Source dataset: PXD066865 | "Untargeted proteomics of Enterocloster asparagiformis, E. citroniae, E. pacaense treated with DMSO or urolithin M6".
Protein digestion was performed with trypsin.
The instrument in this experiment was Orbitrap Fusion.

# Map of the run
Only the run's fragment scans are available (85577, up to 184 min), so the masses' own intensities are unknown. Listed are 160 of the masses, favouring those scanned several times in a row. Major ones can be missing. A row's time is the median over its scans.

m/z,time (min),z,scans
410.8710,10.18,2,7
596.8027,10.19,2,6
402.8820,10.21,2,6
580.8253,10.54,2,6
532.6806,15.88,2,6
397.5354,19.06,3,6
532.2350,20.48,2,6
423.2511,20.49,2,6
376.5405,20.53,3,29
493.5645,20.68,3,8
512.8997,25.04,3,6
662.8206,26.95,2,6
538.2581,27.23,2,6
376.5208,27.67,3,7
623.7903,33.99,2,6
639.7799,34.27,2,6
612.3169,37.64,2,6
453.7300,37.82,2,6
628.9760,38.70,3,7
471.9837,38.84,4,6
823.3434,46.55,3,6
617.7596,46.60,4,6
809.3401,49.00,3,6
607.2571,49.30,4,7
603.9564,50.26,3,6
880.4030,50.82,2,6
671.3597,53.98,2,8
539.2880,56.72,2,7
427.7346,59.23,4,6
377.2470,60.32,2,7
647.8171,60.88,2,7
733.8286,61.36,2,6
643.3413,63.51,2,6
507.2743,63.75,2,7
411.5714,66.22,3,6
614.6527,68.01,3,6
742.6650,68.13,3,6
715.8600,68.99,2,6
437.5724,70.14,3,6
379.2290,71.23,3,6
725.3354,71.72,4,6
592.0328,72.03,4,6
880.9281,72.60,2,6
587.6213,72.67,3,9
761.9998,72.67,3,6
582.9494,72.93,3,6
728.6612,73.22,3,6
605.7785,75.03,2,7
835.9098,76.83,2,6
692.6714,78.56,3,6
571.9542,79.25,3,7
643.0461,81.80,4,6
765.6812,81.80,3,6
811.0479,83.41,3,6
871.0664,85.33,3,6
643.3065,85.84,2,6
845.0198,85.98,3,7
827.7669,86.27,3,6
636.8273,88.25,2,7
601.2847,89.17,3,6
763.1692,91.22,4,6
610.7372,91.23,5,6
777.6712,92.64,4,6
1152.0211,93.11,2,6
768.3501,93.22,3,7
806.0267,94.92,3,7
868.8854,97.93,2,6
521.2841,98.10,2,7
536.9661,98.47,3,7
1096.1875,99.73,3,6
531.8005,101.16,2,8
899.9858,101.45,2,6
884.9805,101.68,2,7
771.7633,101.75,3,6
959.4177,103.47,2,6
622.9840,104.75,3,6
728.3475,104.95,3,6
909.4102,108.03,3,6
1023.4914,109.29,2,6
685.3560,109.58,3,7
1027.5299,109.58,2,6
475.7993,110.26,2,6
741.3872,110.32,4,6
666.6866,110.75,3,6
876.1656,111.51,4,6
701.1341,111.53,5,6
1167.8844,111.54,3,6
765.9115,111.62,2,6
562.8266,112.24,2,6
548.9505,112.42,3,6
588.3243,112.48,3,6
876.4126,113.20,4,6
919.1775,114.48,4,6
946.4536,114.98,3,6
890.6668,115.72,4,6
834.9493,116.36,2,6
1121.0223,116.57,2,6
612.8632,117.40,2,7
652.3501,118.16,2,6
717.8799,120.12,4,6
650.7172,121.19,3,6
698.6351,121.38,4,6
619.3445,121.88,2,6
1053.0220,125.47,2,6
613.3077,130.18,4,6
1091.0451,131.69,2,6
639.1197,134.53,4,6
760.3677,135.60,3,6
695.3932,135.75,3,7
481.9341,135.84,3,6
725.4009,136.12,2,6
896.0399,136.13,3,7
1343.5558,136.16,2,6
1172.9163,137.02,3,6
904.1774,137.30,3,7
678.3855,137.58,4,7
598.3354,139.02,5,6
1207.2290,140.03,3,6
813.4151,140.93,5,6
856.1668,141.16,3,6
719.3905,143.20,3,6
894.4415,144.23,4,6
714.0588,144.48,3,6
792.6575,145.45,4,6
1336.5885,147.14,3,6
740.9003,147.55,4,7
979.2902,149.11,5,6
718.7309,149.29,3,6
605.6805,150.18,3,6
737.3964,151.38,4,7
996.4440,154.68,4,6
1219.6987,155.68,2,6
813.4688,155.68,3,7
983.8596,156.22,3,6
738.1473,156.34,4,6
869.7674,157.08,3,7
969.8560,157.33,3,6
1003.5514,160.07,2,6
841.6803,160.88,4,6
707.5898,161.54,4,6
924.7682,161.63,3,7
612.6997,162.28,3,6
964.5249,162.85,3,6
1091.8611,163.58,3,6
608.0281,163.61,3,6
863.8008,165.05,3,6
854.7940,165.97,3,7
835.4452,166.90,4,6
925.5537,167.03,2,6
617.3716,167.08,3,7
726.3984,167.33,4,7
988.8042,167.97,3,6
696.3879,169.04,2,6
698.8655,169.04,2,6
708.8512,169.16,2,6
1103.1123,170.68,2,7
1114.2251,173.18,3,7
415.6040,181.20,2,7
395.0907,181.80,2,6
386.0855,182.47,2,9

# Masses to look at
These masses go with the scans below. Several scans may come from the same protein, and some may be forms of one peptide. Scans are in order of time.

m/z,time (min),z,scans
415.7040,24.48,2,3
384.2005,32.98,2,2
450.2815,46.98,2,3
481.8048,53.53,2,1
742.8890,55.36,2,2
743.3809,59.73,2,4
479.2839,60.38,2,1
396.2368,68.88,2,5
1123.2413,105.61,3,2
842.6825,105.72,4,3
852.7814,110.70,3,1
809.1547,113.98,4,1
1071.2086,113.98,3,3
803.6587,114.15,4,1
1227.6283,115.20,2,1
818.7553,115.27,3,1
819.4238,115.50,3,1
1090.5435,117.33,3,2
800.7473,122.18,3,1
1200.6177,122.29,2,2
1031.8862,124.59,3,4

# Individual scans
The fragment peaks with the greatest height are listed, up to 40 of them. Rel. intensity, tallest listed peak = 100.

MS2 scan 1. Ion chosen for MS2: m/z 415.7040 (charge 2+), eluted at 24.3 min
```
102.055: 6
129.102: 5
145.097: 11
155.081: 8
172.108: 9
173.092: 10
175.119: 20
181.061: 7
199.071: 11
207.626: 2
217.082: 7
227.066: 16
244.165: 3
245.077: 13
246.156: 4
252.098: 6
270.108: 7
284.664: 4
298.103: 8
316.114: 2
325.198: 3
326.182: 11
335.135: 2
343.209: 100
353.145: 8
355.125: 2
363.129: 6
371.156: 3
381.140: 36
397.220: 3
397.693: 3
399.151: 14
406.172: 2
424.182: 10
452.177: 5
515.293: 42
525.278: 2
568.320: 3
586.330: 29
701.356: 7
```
Top candidate: EDATAPAR
Estimated probability: 99%
Annotation:
y3: 343.209
y5: 515.293
y6: 586.330
y1: 175.119
b2-H2O: 227.066
b4-H2O: 399.151
b2: 245.077
y3-NH3: 326.182
internal AT-CO: 145.097
internal AT: 173.092
b3-H2O: 298.103
internal AT-H2O: 155.081
y7: 701.356
a2: 217.082
a1: 102.055
y6-H2O++: 284.664
y2: 246.156
y6-H2O: 568.320
y3-H2O: 325.198
y4-NH3: 397.220
b3: 316.114
y4++: 207.626

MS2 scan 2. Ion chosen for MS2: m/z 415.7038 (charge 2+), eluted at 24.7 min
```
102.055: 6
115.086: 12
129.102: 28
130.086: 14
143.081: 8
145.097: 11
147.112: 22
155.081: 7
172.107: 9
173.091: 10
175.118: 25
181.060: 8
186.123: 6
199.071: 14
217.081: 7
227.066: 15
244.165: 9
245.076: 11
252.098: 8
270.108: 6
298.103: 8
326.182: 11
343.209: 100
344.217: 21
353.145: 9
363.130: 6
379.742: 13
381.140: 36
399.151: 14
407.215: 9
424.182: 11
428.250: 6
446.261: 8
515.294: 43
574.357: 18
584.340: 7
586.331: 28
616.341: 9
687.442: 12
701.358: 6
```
The same precursor as scan 1 and at about the same time. Recurring here: scan 1's b2, y1, y3, y5, y6 and y7.
Top candidate: EDATAPAR
Estimated probability: 99%
Annotation:
y3: 343.209
y5: 515.294
y6: 586.331
y1: 175.118
b2-H2O: 227.066
b4-H2O: 399.151
b2: 245.076
internal AT-CO: 145.097
y3-NH3: 326.182
internal AT: 173.091
b3-H2O: 298.103
internal AT-H2O: 155.081
a2: 217.081
y7: 701.358
a1: 102.055

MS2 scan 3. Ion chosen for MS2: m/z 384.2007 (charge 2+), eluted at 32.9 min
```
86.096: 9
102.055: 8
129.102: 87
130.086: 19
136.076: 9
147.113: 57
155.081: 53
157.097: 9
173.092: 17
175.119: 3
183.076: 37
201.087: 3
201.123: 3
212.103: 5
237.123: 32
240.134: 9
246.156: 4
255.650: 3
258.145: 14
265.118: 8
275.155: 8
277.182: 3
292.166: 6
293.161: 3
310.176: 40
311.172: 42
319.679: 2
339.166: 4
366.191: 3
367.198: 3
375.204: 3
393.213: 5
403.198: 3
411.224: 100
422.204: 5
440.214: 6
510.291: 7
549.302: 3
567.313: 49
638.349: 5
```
Top candidate: EAGVTYK
Estimated probability: 99%
Annotation:
y3: 411.224
y1-H2O: 129.102
y1: 147.113
y5: 567.313
y2: 310.176
b2-H2O: 183.076
internal TY-CO: 237.123
y1-NH3: 130.086
a2: 173.092
internal GVT: 258.145
internal GV: 157.097
internal GVT-H2O: 240.134
imm. Y: 136.076
a1: 102.055
internal TY: 265.118
y5-H2O++: 275.155
y4: 510.291
b5-H2O: 440.214
y2-H2O: 292.166
y6: 638.349
y3-H2O: 393.213
b4-H2O: 339.166
y4++: 255.650
y5-H2O: 549.302
internal VT: 201.123
b2: 201.087
y6++: 319.679

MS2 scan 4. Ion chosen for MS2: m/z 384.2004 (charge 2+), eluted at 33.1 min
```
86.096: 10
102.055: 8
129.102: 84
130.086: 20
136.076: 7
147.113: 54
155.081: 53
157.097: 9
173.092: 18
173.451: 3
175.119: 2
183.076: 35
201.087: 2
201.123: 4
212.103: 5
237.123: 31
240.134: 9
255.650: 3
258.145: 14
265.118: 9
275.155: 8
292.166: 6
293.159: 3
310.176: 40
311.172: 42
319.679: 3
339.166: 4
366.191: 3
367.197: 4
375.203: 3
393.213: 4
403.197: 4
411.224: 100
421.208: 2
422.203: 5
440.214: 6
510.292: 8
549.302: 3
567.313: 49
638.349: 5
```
Same precursor as scan 3 and at about the same time. Shared peaks include that scan's y1, y2, y3, y4, y4++, y5, y6 and y6++.
Top candidate: EAGVTYK
Estimated probability: 99%
Annotation:
y3: 411.224
y1-H2O: 129.102
y1: 147.113
y5: 567.313
y2: 310.176
b2-H2O: 183.076
internal TY-CO: 237.123
y1-NH3: 130.086
a2: 173.092
internal GVT: 258.145
internal GVT-H2O: 240.134
internal TY: 265.118
internal GV: 157.097
a1: 102.055
y5-H2O++: 275.155
y4: 510.292
imm. Y: 136.076
b5-H2O: 440.214
y2-H2O: 292.166
y6: 638.349
y3-H2O: 393.213
internal VT: 201.123
b4-H2O: 339.166
y5-H2O: 549.302
y6++: 319.679
y4++: 255.650
b2: 201.087
internal GVTY: 421.208

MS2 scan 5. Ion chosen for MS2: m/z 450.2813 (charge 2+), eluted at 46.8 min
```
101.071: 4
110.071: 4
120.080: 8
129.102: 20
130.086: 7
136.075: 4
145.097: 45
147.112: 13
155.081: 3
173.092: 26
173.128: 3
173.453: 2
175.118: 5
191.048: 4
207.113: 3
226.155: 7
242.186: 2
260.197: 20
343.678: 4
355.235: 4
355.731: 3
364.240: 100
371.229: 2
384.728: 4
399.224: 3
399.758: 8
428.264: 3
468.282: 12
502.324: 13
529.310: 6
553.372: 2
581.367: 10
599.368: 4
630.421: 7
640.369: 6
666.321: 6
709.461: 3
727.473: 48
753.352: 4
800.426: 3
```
Top candidate: TAPKLELK
Estimated probability: 99%
Annotation:
y6++: 364.240
y6: 727.473
a2: 145.097
b2: 173.092
y1-H2O: 129.102
y2: 260.197
y4: 502.324
y1: 147.112
internal PKLE: 468.282
internal PKLEL: 581.367
y7++: 399.758
internal PK: 226.155
y5: 630.421
y1-NH3: 130.086
b6: 640.369
y6-H2O++: 355.235
b2-H2O: 155.081
y6-H2O: 709.461
y3-H2O: 371.229
y2-H2O: 242.186

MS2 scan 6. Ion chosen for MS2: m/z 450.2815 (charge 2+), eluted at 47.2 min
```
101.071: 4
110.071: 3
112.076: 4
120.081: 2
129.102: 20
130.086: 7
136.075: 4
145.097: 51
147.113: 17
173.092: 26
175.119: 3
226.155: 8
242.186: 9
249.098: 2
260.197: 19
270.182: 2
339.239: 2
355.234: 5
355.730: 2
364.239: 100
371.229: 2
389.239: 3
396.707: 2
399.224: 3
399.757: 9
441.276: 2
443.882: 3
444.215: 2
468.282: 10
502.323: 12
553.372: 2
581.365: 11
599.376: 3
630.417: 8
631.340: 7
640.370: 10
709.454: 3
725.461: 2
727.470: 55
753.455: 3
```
The same precursor as scan 5 and at about the same time. Shared peaks include that scan's b6, y1, y2, y4, y5, y6, y6++ and y7++.
Top candidate: TAPKLELK
Estimated probability: 99%
Annotation:
y6++: 364.239
y6: 727.470
a2: 145.097
b2: 173.092
y1-H2O: 129.102
y2: 260.197
y1: 147.113
y4: 502.323
internal PKLEL: 581.365
internal PKLE: 468.282
b6: 640.370
y2-H2O: 242.186
y7++: 399.757
y5: 630.417
internal PK: 226.155
y1-NH3: 130.086
y6-H2O++: 355.234
b7: 753.455
y3: 389.239
y6-H2O: 709.454
p-H2O++: 441.276
y3-H2O: 371.229
internal PKL: 339.239
y6-NH3++: 355.730

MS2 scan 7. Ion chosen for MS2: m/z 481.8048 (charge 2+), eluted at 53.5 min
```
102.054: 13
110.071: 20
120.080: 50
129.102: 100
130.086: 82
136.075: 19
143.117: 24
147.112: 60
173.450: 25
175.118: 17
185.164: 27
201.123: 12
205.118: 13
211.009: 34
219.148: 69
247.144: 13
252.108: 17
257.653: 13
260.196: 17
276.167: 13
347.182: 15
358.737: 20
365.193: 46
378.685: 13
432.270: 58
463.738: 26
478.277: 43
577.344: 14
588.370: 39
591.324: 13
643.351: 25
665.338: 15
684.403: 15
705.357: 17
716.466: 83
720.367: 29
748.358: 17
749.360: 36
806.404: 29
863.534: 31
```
Top candidate: VFKNTLIK
Estimated probability: 90%
Annotation:
y1-H2O: 129.102
y6: 716.466
y1-NH3: 130.086
a2: 219.148
y1: 147.112
y7++: 432.270
imm. F: 120.080
y5: 588.370
y7: 863.534
y6++: 358.737
y2: 260.196
b2: 247.144

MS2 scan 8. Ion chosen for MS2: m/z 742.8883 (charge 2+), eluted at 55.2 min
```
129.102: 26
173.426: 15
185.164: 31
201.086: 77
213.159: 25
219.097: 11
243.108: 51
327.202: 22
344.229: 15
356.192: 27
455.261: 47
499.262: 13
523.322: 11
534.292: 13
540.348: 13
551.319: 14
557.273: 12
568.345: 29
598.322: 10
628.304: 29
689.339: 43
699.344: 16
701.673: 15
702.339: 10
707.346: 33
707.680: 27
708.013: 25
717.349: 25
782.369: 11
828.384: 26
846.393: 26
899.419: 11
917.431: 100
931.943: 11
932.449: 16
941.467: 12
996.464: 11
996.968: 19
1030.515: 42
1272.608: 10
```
Top candidate: VLNQIAEKNGGAAEA
Estimated probability: 99%
Annotation:
y10: 917.431
y2-H2O: 201.086
internal NQ: 243.108
b4: 455.261
y11: 1030.515
a2: 185.164
b5: 568.345
y13-NH3++: 628.304
internal LNQ: 356.192
y9-H2O: 828.384
y9: 846.393
b2: 213.159
y8: 717.349
b3: 327.202
y8-H2O: 699.344
b5-NH3: 551.319
a5: 540.348
b10++: 534.292
y2: 219.097
y10-H2O: 899.419
y13: 1272.608
b12++: 598.322

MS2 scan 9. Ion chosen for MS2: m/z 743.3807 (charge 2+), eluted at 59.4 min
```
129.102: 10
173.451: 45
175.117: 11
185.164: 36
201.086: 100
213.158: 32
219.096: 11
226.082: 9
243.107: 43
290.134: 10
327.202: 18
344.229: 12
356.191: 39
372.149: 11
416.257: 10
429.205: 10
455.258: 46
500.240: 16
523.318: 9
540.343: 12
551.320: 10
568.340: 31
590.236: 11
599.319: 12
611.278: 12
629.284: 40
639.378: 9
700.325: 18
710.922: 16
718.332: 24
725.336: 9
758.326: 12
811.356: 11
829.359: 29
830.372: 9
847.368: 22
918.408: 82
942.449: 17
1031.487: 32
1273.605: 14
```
Against scan 8, this peptide measures about 0.98 Da heavier. The peaks in common include scan 8's b2, b3, b4, b5 and y2. Shifted by that mass: that scan's y8 to 718.332, y9 to 847.368, y10 to 918.408, y11 to 1031.487.
Top candidate: VLNQIAEKN(+0.98)GGAAEA
Estimated probability: 90%
Annotation:
y2-H2O: 201.086
y10: 918.408
b4: 455.258
internal NQ: 243.107
internal LNQ: 356.191
a2: 185.164
b2: 213.158
y11: 1031.487
b5: 568.340
y9-H2O: 829.359
y8: 718.332
y9: 847.368
b3: 327.202
y8-H2O: 700.325
a5: 540.343
y7: 590.236
y2: 219.096
y3: 290.134
b5-NH3: 551.320
b6: 639.378

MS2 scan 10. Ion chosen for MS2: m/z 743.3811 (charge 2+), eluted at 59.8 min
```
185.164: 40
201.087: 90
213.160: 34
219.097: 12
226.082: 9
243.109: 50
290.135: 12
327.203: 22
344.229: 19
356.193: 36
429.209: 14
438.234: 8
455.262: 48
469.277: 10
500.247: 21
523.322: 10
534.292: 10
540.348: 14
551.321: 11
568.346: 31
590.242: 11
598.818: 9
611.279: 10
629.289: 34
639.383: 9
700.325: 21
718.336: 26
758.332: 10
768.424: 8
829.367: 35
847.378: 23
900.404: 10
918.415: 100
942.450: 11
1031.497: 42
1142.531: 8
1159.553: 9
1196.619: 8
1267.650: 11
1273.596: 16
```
The same precursor as scan 9 and at about the same time. Recurring here: scan 9's b6, y2, y3, y7, y8, y9, y10 and y11.
Top candidate: VLNQIAEKN(+0.98)GGAAEA
Estimated probability: 80%
Annotation:
y10: 918.415
y2-H2O: 201.087
internal NQ: 243.109
b4: 455.262
y11: 1031.497
a2: 185.164
internal LNQ: 356.193
y9-H2O: 829.367
b2: 213.160
b5: 568.346
y8: 718.336
y9: 847.378
b3: 327.203
y8-H2O: 700.325
y13: 1273.596
a5: 540.348
y2: 219.097
y3: 290.135
y7: 590.242
b5-NH3: 551.321
internal LNQI: 469.277
y10-H2O: 900.404
b12++: 598.818
y12: 1159.553
b6: 639.383
b4-NH3: 438.234
b7: 768.424
y12-NH3: 1142.531
b12: 1196.619

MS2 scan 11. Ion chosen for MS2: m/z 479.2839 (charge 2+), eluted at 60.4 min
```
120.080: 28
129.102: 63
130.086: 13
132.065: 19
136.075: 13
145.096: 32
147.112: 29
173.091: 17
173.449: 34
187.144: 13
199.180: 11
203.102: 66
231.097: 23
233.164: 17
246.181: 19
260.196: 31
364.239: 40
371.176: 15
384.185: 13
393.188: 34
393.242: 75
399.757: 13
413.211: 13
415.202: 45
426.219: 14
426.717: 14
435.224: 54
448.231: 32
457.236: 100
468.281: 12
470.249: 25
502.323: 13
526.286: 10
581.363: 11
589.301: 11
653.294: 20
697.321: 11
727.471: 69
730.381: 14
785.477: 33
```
Top candidate: TAPK(+58.01)LELK
Estimated probability: 40%
Annotation:
y6++: 393.242
y1-H2O: 129.102
y6: 785.477
a2: 145.096
y2: 260.196
y1: 147.112
b2: 173.091
y1-NH3: 130.086
y4: 502.323
internal APK(+58.01)L: 468.281
internal PK(+58.01)LE: 526.286

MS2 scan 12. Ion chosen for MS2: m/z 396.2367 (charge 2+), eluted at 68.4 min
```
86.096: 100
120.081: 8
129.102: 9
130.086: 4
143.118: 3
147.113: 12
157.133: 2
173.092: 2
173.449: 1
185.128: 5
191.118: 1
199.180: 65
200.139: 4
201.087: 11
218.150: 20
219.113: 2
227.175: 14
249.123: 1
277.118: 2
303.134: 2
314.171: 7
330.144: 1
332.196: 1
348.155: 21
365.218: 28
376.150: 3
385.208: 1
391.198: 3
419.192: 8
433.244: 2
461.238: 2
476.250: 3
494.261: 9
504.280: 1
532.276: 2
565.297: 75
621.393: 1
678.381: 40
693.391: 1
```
Top candidate: ILAEFAK
Estimated probability: 99%
Annotation:
imm. L/I: 86.096
y5: 565.297
a2: 199.180
y6: 678.381
y3: 365.218
internal AEF: 348.155
y2: 218.150
b2: 227.175
y1: 147.113
internal AE: 201.087
y1-H2O: 129.102
y4: 494.261
imm. F: 120.081
internal AEFA: 419.192
internal LAE: 314.171
internal LA: 185.128
y1-NH3: 130.086
y2-H2O: 200.139
y4-H2O: 476.250
internal LAEF: 461.238
internal AE-CO: 173.092
internal LA-CO: 157.133
internal FA: 219.113
internal EF: 277.118
internal AEF-H2O: 330.144
internal FA-CO: 191.118
internal EF-CO: 249.123

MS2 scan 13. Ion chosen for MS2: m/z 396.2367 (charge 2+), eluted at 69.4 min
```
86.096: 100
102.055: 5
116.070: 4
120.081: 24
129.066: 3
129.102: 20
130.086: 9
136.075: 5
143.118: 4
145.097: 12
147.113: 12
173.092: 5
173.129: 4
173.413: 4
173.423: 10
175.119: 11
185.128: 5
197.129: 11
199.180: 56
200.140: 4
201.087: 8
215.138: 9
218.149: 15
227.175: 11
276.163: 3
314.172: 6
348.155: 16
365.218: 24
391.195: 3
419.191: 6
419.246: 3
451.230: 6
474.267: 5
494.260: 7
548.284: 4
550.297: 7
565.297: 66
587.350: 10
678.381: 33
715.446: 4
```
The same precursor as scan 12. Shared peaks include scan 12's b2, y1, y2, y3, y4, y5 and y6.
Top candidate: ILAEFAK
Estimated probability: 99%
Annotation:
imm. L/I: 86.096
y5: 565.297
a2: 199.180
y6: 678.381
imm. F: 120.081
y3: 365.218
y1-H2O: 129.102
internal AEF: 348.155
y2: 218.149
y1: 147.113
b2: 227.175
y1-NH3: 130.086
internal AE: 201.087
y4: 494.260
internal LAE: 314.172
internal AEFA: 419.191
imm. E: 102.055
internal AE-CO: 173.092
internal LA: 185.128
y2-H2O: 200.140

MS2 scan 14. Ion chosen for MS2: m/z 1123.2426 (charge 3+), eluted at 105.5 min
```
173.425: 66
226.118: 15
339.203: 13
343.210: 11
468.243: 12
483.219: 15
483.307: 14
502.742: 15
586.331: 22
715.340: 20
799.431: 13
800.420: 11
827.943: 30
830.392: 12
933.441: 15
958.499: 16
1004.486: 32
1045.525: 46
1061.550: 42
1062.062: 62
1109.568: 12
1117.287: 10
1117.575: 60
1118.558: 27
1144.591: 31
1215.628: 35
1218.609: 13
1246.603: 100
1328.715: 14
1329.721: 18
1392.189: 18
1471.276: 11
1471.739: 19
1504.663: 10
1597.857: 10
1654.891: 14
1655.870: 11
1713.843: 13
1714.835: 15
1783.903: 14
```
Top candidate: RAAEGTEFAALEPQLEGPTALAVSKEDATAPAR
Estimated probability: 99%
Annotation:
b12: 1246.603
b11: 1117.575
y10: 1045.525
y21++: 1061.550
y12: 1215.628
b10: 1004.486
y11: 1144.591
y17++: 827.943
y6: 586.331
b7: 715.340
b14: 1471.739
y13 iso1: 1329.721
y9: 958.499
b9: 933.441
b16 iso1: 1714.835
internal PQ: 226.118
b10++: 502.742
y17: 1654.891
y13: 1328.715
y18: 1783.903
a12: 1218.609
internal PQL: 339.203
y16++: 799.431
b16: 1713.843
internal LEPQ: 468.243
y8: 830.392
y3: 343.210
y16: 1597.857

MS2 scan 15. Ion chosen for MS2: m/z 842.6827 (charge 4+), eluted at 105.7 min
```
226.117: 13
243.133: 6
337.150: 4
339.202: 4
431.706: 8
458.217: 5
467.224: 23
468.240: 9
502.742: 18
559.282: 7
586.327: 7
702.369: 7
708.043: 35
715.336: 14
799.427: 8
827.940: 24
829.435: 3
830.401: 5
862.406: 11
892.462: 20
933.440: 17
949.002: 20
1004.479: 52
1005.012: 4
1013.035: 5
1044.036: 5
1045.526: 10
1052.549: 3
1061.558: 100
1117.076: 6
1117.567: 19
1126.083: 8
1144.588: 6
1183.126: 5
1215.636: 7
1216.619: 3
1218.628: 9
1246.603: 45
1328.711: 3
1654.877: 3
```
The same neutral mass as scan 14, in a different charge state and at about the same time. Shared peaks include that scan's y10, y11, y12, y13, y16++, y17, y17++ and y21++.
Top candidate: RAAEGTEFAALEPQLEGPTALAVSKEDATAPAR
Estimated probability: 99%
Annotation:
y21++: 1061.558
b10: 1004.479
b12: 1246.603
y21+++: 708.043
y17++: 827.940
b9++: 467.224
y19++: 949.002
y18++: 892.462
b11: 1117.567
b10++: 502.742
b9: 933.440
b7: 715.336
internal PQ: 226.117
b8: 862.406
y10: 1045.526
y16++: 799.427
b8++: 431.706
y22++: 1126.083
b11++: 559.282
y12: 1215.636
y6: 586.327
internal LE: 243.133
y22-H2O++: 1117.076
y11: 1144.588
b9-H2O++: 458.217
y8: 830.401
y20++: 1013.035
internal PQL: 339.202
y17: 1654.877
y13: 1328.711
y21-H2O++: 1052.549

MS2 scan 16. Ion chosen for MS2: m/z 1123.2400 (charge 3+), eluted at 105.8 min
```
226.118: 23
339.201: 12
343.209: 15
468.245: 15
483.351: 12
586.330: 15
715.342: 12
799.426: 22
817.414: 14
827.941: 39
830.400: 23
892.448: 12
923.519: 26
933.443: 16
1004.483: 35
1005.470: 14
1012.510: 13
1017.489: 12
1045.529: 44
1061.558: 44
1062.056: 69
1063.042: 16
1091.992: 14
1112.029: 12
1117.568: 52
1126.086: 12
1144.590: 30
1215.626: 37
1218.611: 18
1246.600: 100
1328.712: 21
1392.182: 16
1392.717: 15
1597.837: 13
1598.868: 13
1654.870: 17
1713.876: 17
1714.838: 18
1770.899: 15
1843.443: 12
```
The same neutral mass as scan 15, in a different charge state and at about the same time. Shared peaks include scan 15's y12, y13, y16++, y17, y17++, y18++, y21++ and y22++.
Top candidate: RAAEGTEFAALEPQLEGPTALAVSKEDATAPAR
Estimated probability: 90%
Annotation:
b12: 1246.600
y21++ iso1: 1062.056
b11: 1117.568
y21++: 1061.558
y10: 1045.529
y17++: 827.941
y12: 1215.626
b10: 1004.483
y11: 1144.590
y8: 830.400
internal PQ: 226.118
y16++: 799.426
y13: 1328.712
a12: 1218.611
y17: 1654.870
b16: 1713.876
b9: 933.443
internal LEPQ: 468.245
y6: 586.330
b17: 1770.899
y3: 343.209
y16: 1597.837
y18++: 892.448
internal PQL: 339.201
b7: 715.342
y22++: 1126.086

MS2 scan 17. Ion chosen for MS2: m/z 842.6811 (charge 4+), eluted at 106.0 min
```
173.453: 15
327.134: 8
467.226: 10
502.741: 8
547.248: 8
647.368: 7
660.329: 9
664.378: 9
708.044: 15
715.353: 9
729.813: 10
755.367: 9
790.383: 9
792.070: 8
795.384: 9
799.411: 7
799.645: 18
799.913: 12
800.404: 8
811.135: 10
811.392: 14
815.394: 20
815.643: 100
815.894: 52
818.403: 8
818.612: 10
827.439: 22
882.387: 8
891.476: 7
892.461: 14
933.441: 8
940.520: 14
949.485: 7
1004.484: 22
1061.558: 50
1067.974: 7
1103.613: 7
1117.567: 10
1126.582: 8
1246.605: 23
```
The same neutral mass as scan 16, at another charge and at about the same time. Recurring here: that scan's b9, b10, b11, b12, y18++ and y21++.
Top candidate: RAAEGTEFAALEPQLEGPTALAVSKEDATAPAR
Estimated probability: 60%
Annotation:
y21++: 1061.558
b12: 1246.605
b10: 1004.484
y21+++: 708.044
y18++: 892.461
b11: 1117.567
b9++: 467.226
y11-H2O: 1126.582
b9: 933.441
b10++: 502.741

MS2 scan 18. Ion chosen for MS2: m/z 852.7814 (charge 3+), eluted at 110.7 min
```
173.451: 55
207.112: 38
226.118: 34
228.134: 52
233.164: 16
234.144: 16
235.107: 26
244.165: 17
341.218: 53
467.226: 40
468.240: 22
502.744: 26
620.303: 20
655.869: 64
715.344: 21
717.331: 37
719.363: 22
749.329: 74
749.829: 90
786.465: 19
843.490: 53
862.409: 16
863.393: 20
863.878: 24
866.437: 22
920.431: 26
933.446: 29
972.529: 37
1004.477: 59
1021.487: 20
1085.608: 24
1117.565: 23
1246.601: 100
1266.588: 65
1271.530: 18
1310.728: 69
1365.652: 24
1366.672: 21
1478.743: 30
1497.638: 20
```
Compared with scan 16, the neutral mass is about 811.38 Da lighter. Recurring here: that scan's b7, b9, b10, b11 and b12. Shifted by that mass, divided by the ion's charge: scan 16's y16 to 786.465 (y8 here), y17 to 843.490 (y9 here), y21++ to 655.869 (y13++ here).
Top candidate: RAAEGTEFAALEPQLEGPTALAVSK
Estimated probability: 90%
Annotation:
b12: 1246.601
y13: 1310.728
y13++: 655.869
b10: 1004.477
y9: 843.490
b9++: 467.226
y10: 972.529
internal PQ: 226.118
b9: 933.446
b10++: 502.744
y11: 1085.608
b11: 1117.565
b7: 715.344
y8: 786.465
b8: 862.409
y2: 234.144
Probably mixed in: VQLVGDDLFVTNTER (2+), giving b2 228.134, b3 341.218, y6 719.363, y7 866.437, y11 1266.588, y13 1478.743

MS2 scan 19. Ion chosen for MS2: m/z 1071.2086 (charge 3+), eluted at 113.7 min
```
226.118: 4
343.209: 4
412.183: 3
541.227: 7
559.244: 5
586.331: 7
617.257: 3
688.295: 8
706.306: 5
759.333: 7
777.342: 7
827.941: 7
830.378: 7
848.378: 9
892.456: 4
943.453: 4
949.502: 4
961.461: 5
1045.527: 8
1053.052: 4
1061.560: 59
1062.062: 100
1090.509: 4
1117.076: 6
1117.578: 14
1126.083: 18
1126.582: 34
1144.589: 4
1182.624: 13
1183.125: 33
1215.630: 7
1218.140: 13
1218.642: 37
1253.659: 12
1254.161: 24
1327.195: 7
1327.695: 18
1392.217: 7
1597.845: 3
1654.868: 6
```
Compared with scan 16, this peptide measures about 156.09 Da lighter. Shared peaks include scan 16's y11, y12, y16, y17, y17++, y18++, y21++ and y22++. Shifted by that mass: that scan's b9 to 777.342 (b8 here), b10 to 848.378 (b9 here), b11 to 961.461 (b10 here), b12 to 1090.509 (b11 here).
Top candidate: AAEGTEFAALEPQLEGPTALAVSKEDATAPAR
Estimated probability: 90%
Annotation:
y21++ iso1: 1062.062
y21++: 1061.560
y24++ iso1: 1218.642
y11-H2O: 1126.582
y23++ iso1: 1183.125
y25++ iso1: 1254.161
y22++: 1126.083
y26++ iso1: 1327.695
y22-NH3++: 1117.578
y23++: 1182.624
y24++: 1218.140
y25++: 1253.659
b9: 848.378
y10: 1045.527
b7-H2O: 688.295
y6: 586.331
b8: 777.342
y12: 1215.630
y17++: 827.941
y26++: 1327.195
b8-H2O: 759.333
b6-H2O: 541.227
y22-H2O++: 1117.076
y17: 1654.868
b10: 961.461
b7: 706.306
y18++: 892.456
b11: 1090.509
y11: 1144.589
internal PQ: 226.118
y3: 343.209
b10-H2O: 943.453
y21-NH3++: 1053.052
b5-H2O: 412.183
y16: 1597.845

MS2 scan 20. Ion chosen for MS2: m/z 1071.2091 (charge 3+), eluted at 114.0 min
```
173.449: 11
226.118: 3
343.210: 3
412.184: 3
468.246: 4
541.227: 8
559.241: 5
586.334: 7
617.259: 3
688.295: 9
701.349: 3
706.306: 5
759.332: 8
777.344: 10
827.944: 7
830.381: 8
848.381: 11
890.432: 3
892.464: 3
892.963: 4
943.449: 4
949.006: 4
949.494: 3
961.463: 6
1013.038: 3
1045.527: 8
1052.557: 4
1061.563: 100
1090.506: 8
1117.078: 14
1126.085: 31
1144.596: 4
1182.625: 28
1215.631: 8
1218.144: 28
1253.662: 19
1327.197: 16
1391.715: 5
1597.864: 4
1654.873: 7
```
The same precursor as scan 19 and at about the same time. The peaks in common include scan 19's y17++, y18++, y21++, y22++, y23++, y24++, y25++ and y26++.
Top candidate: AAEGTEFAALEPQLEGPTALAVSKEDATAPAR
Estimated probability: 99%
Annotation:
y21++: 1061.563
y22++: 1126.085
y24++: 1218.144
y23++: 1182.625
y25++: 1253.662
y26++: 1327.197
y22-H2O++: 1117.078
b9: 848.381
b8: 777.344
b7-H2O: 688.295
b8-H2O: 759.332
y12: 1215.631
y10: 1045.527
b11: 1090.506
b6-H2O: 541.227
y6: 586.334
y17: 1654.873
y17++: 827.944
b10: 961.463
b7: 706.306
y27++: 1391.715
b6: 559.241
internal LEPQ: 468.246
y11: 1144.596
y19++: 949.006
y18++ iso1: 892.963
y16: 1597.864
b10-H2O: 943.449
y21-H2O++: 1052.557
b5-H2O: 412.184
y3: 343.210
y18++: 892.464
y20++: 1013.038
internal PQ: 226.118

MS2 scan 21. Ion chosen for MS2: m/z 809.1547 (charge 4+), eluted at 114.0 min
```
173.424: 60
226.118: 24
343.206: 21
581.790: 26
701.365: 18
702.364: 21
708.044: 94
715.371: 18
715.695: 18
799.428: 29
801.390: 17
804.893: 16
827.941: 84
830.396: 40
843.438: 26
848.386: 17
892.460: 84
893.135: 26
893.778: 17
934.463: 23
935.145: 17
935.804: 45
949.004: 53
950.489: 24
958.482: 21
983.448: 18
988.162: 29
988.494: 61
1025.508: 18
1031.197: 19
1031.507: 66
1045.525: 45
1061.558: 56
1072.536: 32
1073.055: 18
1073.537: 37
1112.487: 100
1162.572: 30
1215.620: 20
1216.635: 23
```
Top candidate: AAEGTEFAALEPQLEGPTALAVSKEDATAPAR + a sodium ion in place of a proton (+21.982 Da) (site open)
Estimated probability: 40%
Annotation:
b11: 1112.487
y21+++: 708.044
y18++: 892.460
y17++: 827.941
y29+++ iso1: 988.494
y21++: 1061.558
y19++: 949.004
y10: 1045.525
y8: 830.396
y16++: 799.428
y29+++: 988.162
y25+++: 843.438
internal PQ: 226.118
y9: 958.482
y3: 343.206
y12: 1215.620
y7: 701.365
b9: 848.386
p-NH3++++: 804.893

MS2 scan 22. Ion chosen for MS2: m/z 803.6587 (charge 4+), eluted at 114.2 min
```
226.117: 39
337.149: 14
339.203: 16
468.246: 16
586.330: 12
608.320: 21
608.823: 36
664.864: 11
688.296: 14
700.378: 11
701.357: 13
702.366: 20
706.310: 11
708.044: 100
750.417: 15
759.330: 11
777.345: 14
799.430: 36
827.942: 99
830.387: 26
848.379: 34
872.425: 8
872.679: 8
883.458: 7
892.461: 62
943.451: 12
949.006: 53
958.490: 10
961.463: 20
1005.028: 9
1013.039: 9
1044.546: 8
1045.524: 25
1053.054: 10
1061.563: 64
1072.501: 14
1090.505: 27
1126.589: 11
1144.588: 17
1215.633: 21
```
Same neutral mass as scan 20, in a different charge state and at about the same time. Shared peaks include scan 20's y10, y11, y12, y17++, y18++, y19++, y20++ and y21++.
Top candidate: AAEGTEFAALEPQLEGPTALAVSKEDATAPAR
Estimated probability: 99%
Annotation:
y21+++: 708.044
y17++: 827.942
y21++: 1061.563
y18++: 892.461
y19++: 949.006
internal PQ: 226.117
y16++: 799.430
b9: 848.379
b11: 1090.505
y10: 1045.524
y12++: 608.320
y12: 1215.633
b10: 961.463
y11: 1144.588
internal LEPQ: 468.246
internal PQL: 339.203
b11-H2O: 1072.501
b8: 777.345
b7-H2O: 688.296
y7: 701.357
y6: 586.330
b10-H2O: 943.451
y13++: 664.864
b7: 706.310
y14++: 700.378
y11-H2O: 1126.589
b8-H2O: 759.330
y21-NH3++: 1053.054
y9: 958.490
y20++: 1013.039
y18-H2O++: 883.458

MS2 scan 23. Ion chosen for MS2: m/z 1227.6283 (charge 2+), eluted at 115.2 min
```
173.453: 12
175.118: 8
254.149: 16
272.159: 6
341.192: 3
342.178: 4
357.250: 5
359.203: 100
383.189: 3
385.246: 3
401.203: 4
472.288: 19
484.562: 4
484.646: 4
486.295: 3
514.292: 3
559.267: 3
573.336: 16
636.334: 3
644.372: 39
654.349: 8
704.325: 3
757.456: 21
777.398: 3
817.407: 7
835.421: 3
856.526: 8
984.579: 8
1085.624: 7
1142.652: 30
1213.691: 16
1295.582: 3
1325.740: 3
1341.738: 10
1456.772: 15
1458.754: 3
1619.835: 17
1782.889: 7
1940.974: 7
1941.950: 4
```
Top candidate: ASIIEGTYYDQAGTQVIATIPSR
Estimated probability: 99%
Annotation:
y3: 359.203
y6: 644.372
y11: 1142.652
y7: 757.456
y4: 472.288
y15: 1619.835
y12: 1213.691
y5: 573.336
b3-H2O: 254.149
y14: 1456.772
y13: 1341.738
y8: 856.526
y1: 175.118
y9: 984.579
b7-H2O: 654.349
y18: 1940.974
y10: 1085.624
y16: 1782.889
b8-H2O: 817.407
b3: 272.159
a4: 357.250
internal IEGT: 401.203
y3-NH3: 342.178
b8: 835.421
b5: 514.292
b12-NH3: 1295.582
b4: 385.246
y3-H2O: 341.192
a5: 486.295

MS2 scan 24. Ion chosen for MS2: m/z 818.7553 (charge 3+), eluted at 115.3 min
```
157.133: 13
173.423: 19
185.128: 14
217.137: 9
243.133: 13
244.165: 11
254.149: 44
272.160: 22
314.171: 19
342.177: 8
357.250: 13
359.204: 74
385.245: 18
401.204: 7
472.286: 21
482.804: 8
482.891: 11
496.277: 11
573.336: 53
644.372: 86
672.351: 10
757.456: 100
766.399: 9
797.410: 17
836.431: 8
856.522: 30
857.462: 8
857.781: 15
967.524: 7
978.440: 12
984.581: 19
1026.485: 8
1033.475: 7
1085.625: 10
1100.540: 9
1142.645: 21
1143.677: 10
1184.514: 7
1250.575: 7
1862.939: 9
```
The same neutral mass as scan 23, at another charge and at about the same time. Recurring here: that scan's y4, y5, y6, y7, y8, y9, y10 and y11.
Top candidate: ASIIEGTYYDQAGTQVIATIPSR
Estimated probability: 99%
Annotation:
y7: 757.456
y6: 644.372
y3: 359.204
y5: 573.336
b3-H2O: 254.149
y8: 856.522
b3: 272.160
y11: 1142.645
y4: 472.286
y9: 984.581
y6-NH3++: 314.171
b4: 385.245
internal IA: 185.128
internal IA-CO: 157.133
a4: 357.250
internal IE: 243.133
b5-H2O: 496.277
a3: 244.165
b7: 672.351
y10: 1085.625
y3-NH3: 342.177
internal IEGT: 401.204

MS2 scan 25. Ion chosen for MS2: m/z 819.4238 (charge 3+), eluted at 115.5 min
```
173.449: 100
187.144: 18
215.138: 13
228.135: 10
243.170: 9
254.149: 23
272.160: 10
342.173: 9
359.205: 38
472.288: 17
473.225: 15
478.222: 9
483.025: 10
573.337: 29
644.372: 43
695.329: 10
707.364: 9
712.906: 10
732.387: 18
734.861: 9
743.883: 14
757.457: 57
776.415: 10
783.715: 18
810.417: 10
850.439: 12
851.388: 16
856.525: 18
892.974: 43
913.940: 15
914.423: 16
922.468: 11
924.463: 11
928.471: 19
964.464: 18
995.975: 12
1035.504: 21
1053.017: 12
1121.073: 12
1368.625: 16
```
Top candidate: ASIIEGTYYDQAGTQVIATIPSR with an M+2 precursor
Estimated probability: 90%
Annotation:
y7: 757.457
y6: 644.372
y3: 359.205
y5: 573.337
b3-H2O: 254.149
y19++: 1035.504
y8: 856.525
y4: 472.288
y15++: 810.417
b3: 272.160
y4-NH3++: 228.135
y3-NH3: 342.173

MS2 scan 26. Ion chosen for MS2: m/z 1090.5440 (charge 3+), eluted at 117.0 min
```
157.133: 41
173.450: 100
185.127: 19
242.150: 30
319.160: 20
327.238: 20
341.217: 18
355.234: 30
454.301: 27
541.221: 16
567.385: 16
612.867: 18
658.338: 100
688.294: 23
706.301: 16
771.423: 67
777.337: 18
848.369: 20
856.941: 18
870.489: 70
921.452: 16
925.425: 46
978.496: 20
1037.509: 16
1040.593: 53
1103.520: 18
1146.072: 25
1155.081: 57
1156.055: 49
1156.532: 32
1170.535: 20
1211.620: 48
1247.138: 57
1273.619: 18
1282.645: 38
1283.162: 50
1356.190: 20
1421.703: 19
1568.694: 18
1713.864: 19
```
Top candidate: AAEGTEFAALEPQLEGPTALAVSK(+58.01)EDATAPAR
Estimated probability: 35%
Annotation:
y24++: 1247.138
y22++: 1155.081
y23++: 1211.620
y25++: 1282.645
internal ALAV: 355.234
y22-H2O++: 1146.072
b7-H2O: 688.294
b9: 848.369
y26++: 1356.190
y12: 1273.619
y17++: 856.941
b8: 777.337
y10: 1103.520
b7: 706.301
b6-H2O: 541.221
y18++: 921.452

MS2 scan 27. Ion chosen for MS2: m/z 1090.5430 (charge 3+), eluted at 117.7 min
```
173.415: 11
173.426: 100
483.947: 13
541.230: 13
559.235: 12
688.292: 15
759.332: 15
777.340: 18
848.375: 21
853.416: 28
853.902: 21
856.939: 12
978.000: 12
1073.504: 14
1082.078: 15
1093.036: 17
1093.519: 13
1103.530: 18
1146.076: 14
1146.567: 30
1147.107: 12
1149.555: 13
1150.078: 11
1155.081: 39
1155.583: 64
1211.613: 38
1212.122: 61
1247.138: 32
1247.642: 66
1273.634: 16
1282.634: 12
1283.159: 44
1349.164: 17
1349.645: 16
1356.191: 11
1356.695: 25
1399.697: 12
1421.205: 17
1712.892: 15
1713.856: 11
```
Top candidate: no confident match

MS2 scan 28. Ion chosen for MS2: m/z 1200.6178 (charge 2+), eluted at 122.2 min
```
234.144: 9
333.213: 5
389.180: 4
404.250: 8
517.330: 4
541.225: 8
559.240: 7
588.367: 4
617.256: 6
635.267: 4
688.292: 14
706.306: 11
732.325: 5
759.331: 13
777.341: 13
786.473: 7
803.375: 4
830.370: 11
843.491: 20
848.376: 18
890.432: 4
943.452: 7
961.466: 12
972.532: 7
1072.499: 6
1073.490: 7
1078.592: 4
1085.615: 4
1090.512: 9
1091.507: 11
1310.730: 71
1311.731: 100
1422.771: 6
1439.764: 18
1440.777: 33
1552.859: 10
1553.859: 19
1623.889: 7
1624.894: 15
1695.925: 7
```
Compared with scan 18, the neutral mass is about 156.10 Da lighter. Recurring here: that scan's y2, y8, y9, y10, y11 and y13. Shifted by that mass: that scan's b7 to 559.240 (b6 here), b8 to 706.306 (b7 here), b9 to 777.341 (b8 here), b10 to 848.376 (b9 here), b11 to 961.466 (b10 here).
Top candidate: AAEGTEFAALEPQLEGPTALAVSK
Estimated probability: 99%
Annotation:
y13 iso1: 1311.731
y13: 1310.730
y9: 843.491
y14: 1439.764
b9: 848.376
b7-H2O: 688.292
b8-H2O: 759.331
b8: 777.341
b10: 961.466
b7: 706.306
b9-H2O: 830.370
b11 iso1: 1091.507
y15: 1552.859
b11: 1090.512
y2: 234.144
y4: 404.250
b6-H2O: 541.225
b10-H2O: 943.452
b6: 559.240
y16: 1623.889
y10: 972.532
y8: 786.473
b11-H2O: 1072.499
y3: 333.213
y11: 1085.615
y5: 517.330
y6: 588.367

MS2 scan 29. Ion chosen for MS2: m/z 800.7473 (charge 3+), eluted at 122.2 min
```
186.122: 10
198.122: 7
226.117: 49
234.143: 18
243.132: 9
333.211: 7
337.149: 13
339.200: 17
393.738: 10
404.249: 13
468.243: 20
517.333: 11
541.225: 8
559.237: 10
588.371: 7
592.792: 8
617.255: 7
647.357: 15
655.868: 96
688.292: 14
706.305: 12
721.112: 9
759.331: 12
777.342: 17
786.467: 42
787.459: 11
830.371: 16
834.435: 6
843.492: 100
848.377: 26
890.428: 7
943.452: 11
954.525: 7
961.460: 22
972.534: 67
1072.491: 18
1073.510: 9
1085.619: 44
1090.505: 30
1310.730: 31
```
Same neutral mass as scan 28, in a different charge state and at about the same time. Recurring here: scan 28's y4, y5, y6, y8, y9, y10, y11 and y13.
Top candidate: AAEGTEFAALEPQLEGPTALAVSK
Estimated probability: 99%
Annotation:
y9: 843.492
y13++: 655.868
y10: 972.534
internal PQ: 226.117
y11: 1085.619
y8: 786.467
y13: 1310.730
b11: 1090.505
b9: 848.377
b10: 961.460
internal LEPQ: 468.243
y2: 234.143
b11-H2O: 1072.491
b8: 777.342
internal PQL: 339.200
b9-H2O: 830.371
y13-NH3++: 647.357
b7-H2O: 688.292
y4: 404.249
b7: 706.305
b8-H2O: 759.331
y5: 517.333
b10-H2O: 943.452
b6: 559.237
y8++: 393.738
internal LE: 243.132
b6-H2O: 541.225
y10-H2O: 954.525
internal PQ-CO: 198.122
y6: 588.371
y3: 333.211

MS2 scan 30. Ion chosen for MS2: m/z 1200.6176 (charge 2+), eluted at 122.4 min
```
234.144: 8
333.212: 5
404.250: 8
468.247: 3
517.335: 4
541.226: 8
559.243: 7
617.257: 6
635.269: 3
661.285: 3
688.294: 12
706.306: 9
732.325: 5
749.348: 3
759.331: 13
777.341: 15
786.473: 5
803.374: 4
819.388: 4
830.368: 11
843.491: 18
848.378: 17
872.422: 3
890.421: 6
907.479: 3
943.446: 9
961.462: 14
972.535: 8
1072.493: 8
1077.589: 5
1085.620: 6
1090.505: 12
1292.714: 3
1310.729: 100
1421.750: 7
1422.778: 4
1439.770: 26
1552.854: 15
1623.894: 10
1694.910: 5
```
The same precursor as scan 28 and at about the same time. Recurring here: scan 28's y8, y9, y10, y11, y13, y14, y15 and y16.
Top candidate: AAEGTEFAALEPQLEGPTALAVSK
Estimated probability: 99%
Annotation:
y13: 1310.729
y14: 1439.770
y9: 843.491
b9: 848.378
b8: 777.341
y15: 1552.854
b10: 961.462
b8-H2O: 759.331
b11: 1090.505
b7-H2O: 688.294
b9-H2O: 830.368
y16: 1623.894
b10-H2O: 943.446
b7: 706.306
y4: 404.250
y10: 972.535
y2: 234.144
b11-H2O: 1072.493
b6-H2O: 541.226
y14-H2O: 1421.750
y11: 1085.620
y8: 786.473
y3: 333.212
y5: 517.335
a8: 749.348
y13-H2O: 1292.714
internal LEPQ: 468.247

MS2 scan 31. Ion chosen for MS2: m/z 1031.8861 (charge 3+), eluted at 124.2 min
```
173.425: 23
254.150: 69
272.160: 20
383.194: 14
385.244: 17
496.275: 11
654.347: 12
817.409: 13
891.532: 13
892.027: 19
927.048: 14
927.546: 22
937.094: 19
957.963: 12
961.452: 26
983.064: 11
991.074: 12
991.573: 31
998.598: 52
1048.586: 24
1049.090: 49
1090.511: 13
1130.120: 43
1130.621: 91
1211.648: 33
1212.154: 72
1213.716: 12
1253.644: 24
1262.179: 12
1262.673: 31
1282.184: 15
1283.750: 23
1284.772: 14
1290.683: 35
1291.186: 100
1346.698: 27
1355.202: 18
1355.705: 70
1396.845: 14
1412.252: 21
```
Against scan 24, the neutral mass is about 639.39 Da heavier. Recurring here: that scan's b3 and b4. Shifted by that mass: that scan's y3 to 998.598 (y9 here), y6 to 1283.750 (y12 here), y7 to 1396.845 (y13 here).
Top candidate: ASIIEGTYYDQAGTQVIATIPSREVLLGK
Estimated probability: 90%
Annotation:
y24++ iso1: 1291.186
y21++ iso1: 1130.621
y22++ iso1: 1212.154
b3-H2O: 254.150
y9: 998.598
y20++ iso1: 1049.090
y21++: 1130.120
y24++: 1290.683
y22++: 1211.648
y23++ iso1: 1262.673
y25-NH3++: 1346.698
y23-NH3++: 1253.644
y20++: 1048.586
y12: 1283.750
y18++ iso1: 927.546
b3: 272.160
y17++ iso1: 892.027
y25++: 1355.202
b4: 385.244
y24-NH3++: 1282.184
y18++: 927.048
y13: 1396.845
y17++: 891.532
b8-H2O: 817.409
y19++: 991.074
b7-H2O: 654.347
y23++: 1262.179
b5-H2O: 496.275

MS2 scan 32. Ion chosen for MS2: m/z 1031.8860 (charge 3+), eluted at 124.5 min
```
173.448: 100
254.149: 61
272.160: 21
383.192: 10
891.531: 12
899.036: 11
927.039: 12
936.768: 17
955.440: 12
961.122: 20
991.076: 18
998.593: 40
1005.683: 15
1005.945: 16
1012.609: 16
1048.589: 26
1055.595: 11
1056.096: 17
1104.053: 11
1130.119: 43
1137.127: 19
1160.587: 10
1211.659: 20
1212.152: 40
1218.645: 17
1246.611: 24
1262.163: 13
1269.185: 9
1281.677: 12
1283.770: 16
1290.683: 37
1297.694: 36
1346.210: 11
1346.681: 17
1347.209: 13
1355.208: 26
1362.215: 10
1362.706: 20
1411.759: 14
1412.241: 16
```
The same precursor as scan 31 and at about the same time. Recurring here: scan 31's y18++, y19++, y20++, y21++, y22++, y23++, y24++ and y25++.
Top candidate: ASIIEGTYYDQAGTQVIATIPSREVLLGK
Estimated probability: 90%
Annotation:
b3-H2O: 254.149
y21++: 1130.119
y9: 998.593
y22++ iso1: 1212.152
y24++: 1290.683
y25++: 1355.208
y20++: 1048.589
b3: 272.160
y22++: 1211.659
y19++: 991.076
y25-NH3++: 1346.681
b23++: 1218.645
y12: 1283.770
y26++: 1411.759
y23++: 1262.163
y24-H2O++: 1281.677
y17++: 891.531
y18++: 927.039
y25-H2O++: 1346.210

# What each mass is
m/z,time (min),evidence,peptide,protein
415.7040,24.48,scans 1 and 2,EDATAPAR,rplJ
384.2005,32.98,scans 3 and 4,EAGVTYK,rplJ
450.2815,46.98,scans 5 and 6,TAPKLELK,rplJ
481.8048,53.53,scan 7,VFKNTLIK,rplJ
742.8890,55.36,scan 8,VLNQIAEKNGGAAEA,rplJ
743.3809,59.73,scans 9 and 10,VLNQIAEKN(+0.98)GGAAEA,rplJ
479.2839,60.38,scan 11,TAPK(+58.01)LELK (only a guess),"rplJ, if the peptide is right"
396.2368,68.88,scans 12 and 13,ILAEFAK,rplJ
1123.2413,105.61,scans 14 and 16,RAAEGTEFAALEPQLEGPTALAVSKEDATAPAR,rplJ
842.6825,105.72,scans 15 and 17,RAAEGTEFAALEPQLEGPTALAVSKEDATAPAR,rplJ
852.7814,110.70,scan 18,RAAEGTEFAALEPQLEGPTALAVSK,rplJ
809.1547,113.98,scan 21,"AAEGTEFAALEPQLEGPTALAVSKEDATAPAR plus a sodium ion in place of a proton (+21.982 Da), site not determined (only a guess)","rplJ, if the peptide is right"
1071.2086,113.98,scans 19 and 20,AAEGTEFAALEPQLEGPTALAVSKEDATAPAR,rplJ
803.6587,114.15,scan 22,AAEGTEFAALEPQLEGPTALAVSKEDATAPAR,rplJ
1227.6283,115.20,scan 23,ASIIEGTYYDQAGTQVIATIPSR,rplJ
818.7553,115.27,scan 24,ASIIEGTYYDQAGTQVIATIPSR,rplJ
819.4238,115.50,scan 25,ASIIEGTYYDQAGTQVIATIPSR with an M+2 precursor,rplJ
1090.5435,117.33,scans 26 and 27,AAEGTEFAALEPQLEGPTALAVSK(+58.01)EDATAPAR (only a guess),"rplJ, if the peptide is right"
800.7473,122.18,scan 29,AAEGTEFAALEPQLEGPTALAVSK,rplJ
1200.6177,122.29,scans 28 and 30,AAEGTEFAALEPQLEGPTALAVSK,rplJ
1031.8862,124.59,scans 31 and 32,ASIIEGTYYDQAGTQVIATIPSREVLLGK,rplJ

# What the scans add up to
- Scans 1, 2, 3, 4, 5, 6, 7, 8, 9, 12, 13, 14, 15, 16, 18, 19, 20, 22, 23, 24, 25, 28, 29, 30, 31 and 32: 12 peptides of Large ribosomal subunit protein uL10 (rplJ, A0A3E2V0V7, Enterocloster citroniae). These scans cover residues 46-137 and 152-166 of its 166 residues. Scans 10, 11, 17, 21 and 26 may belong here too.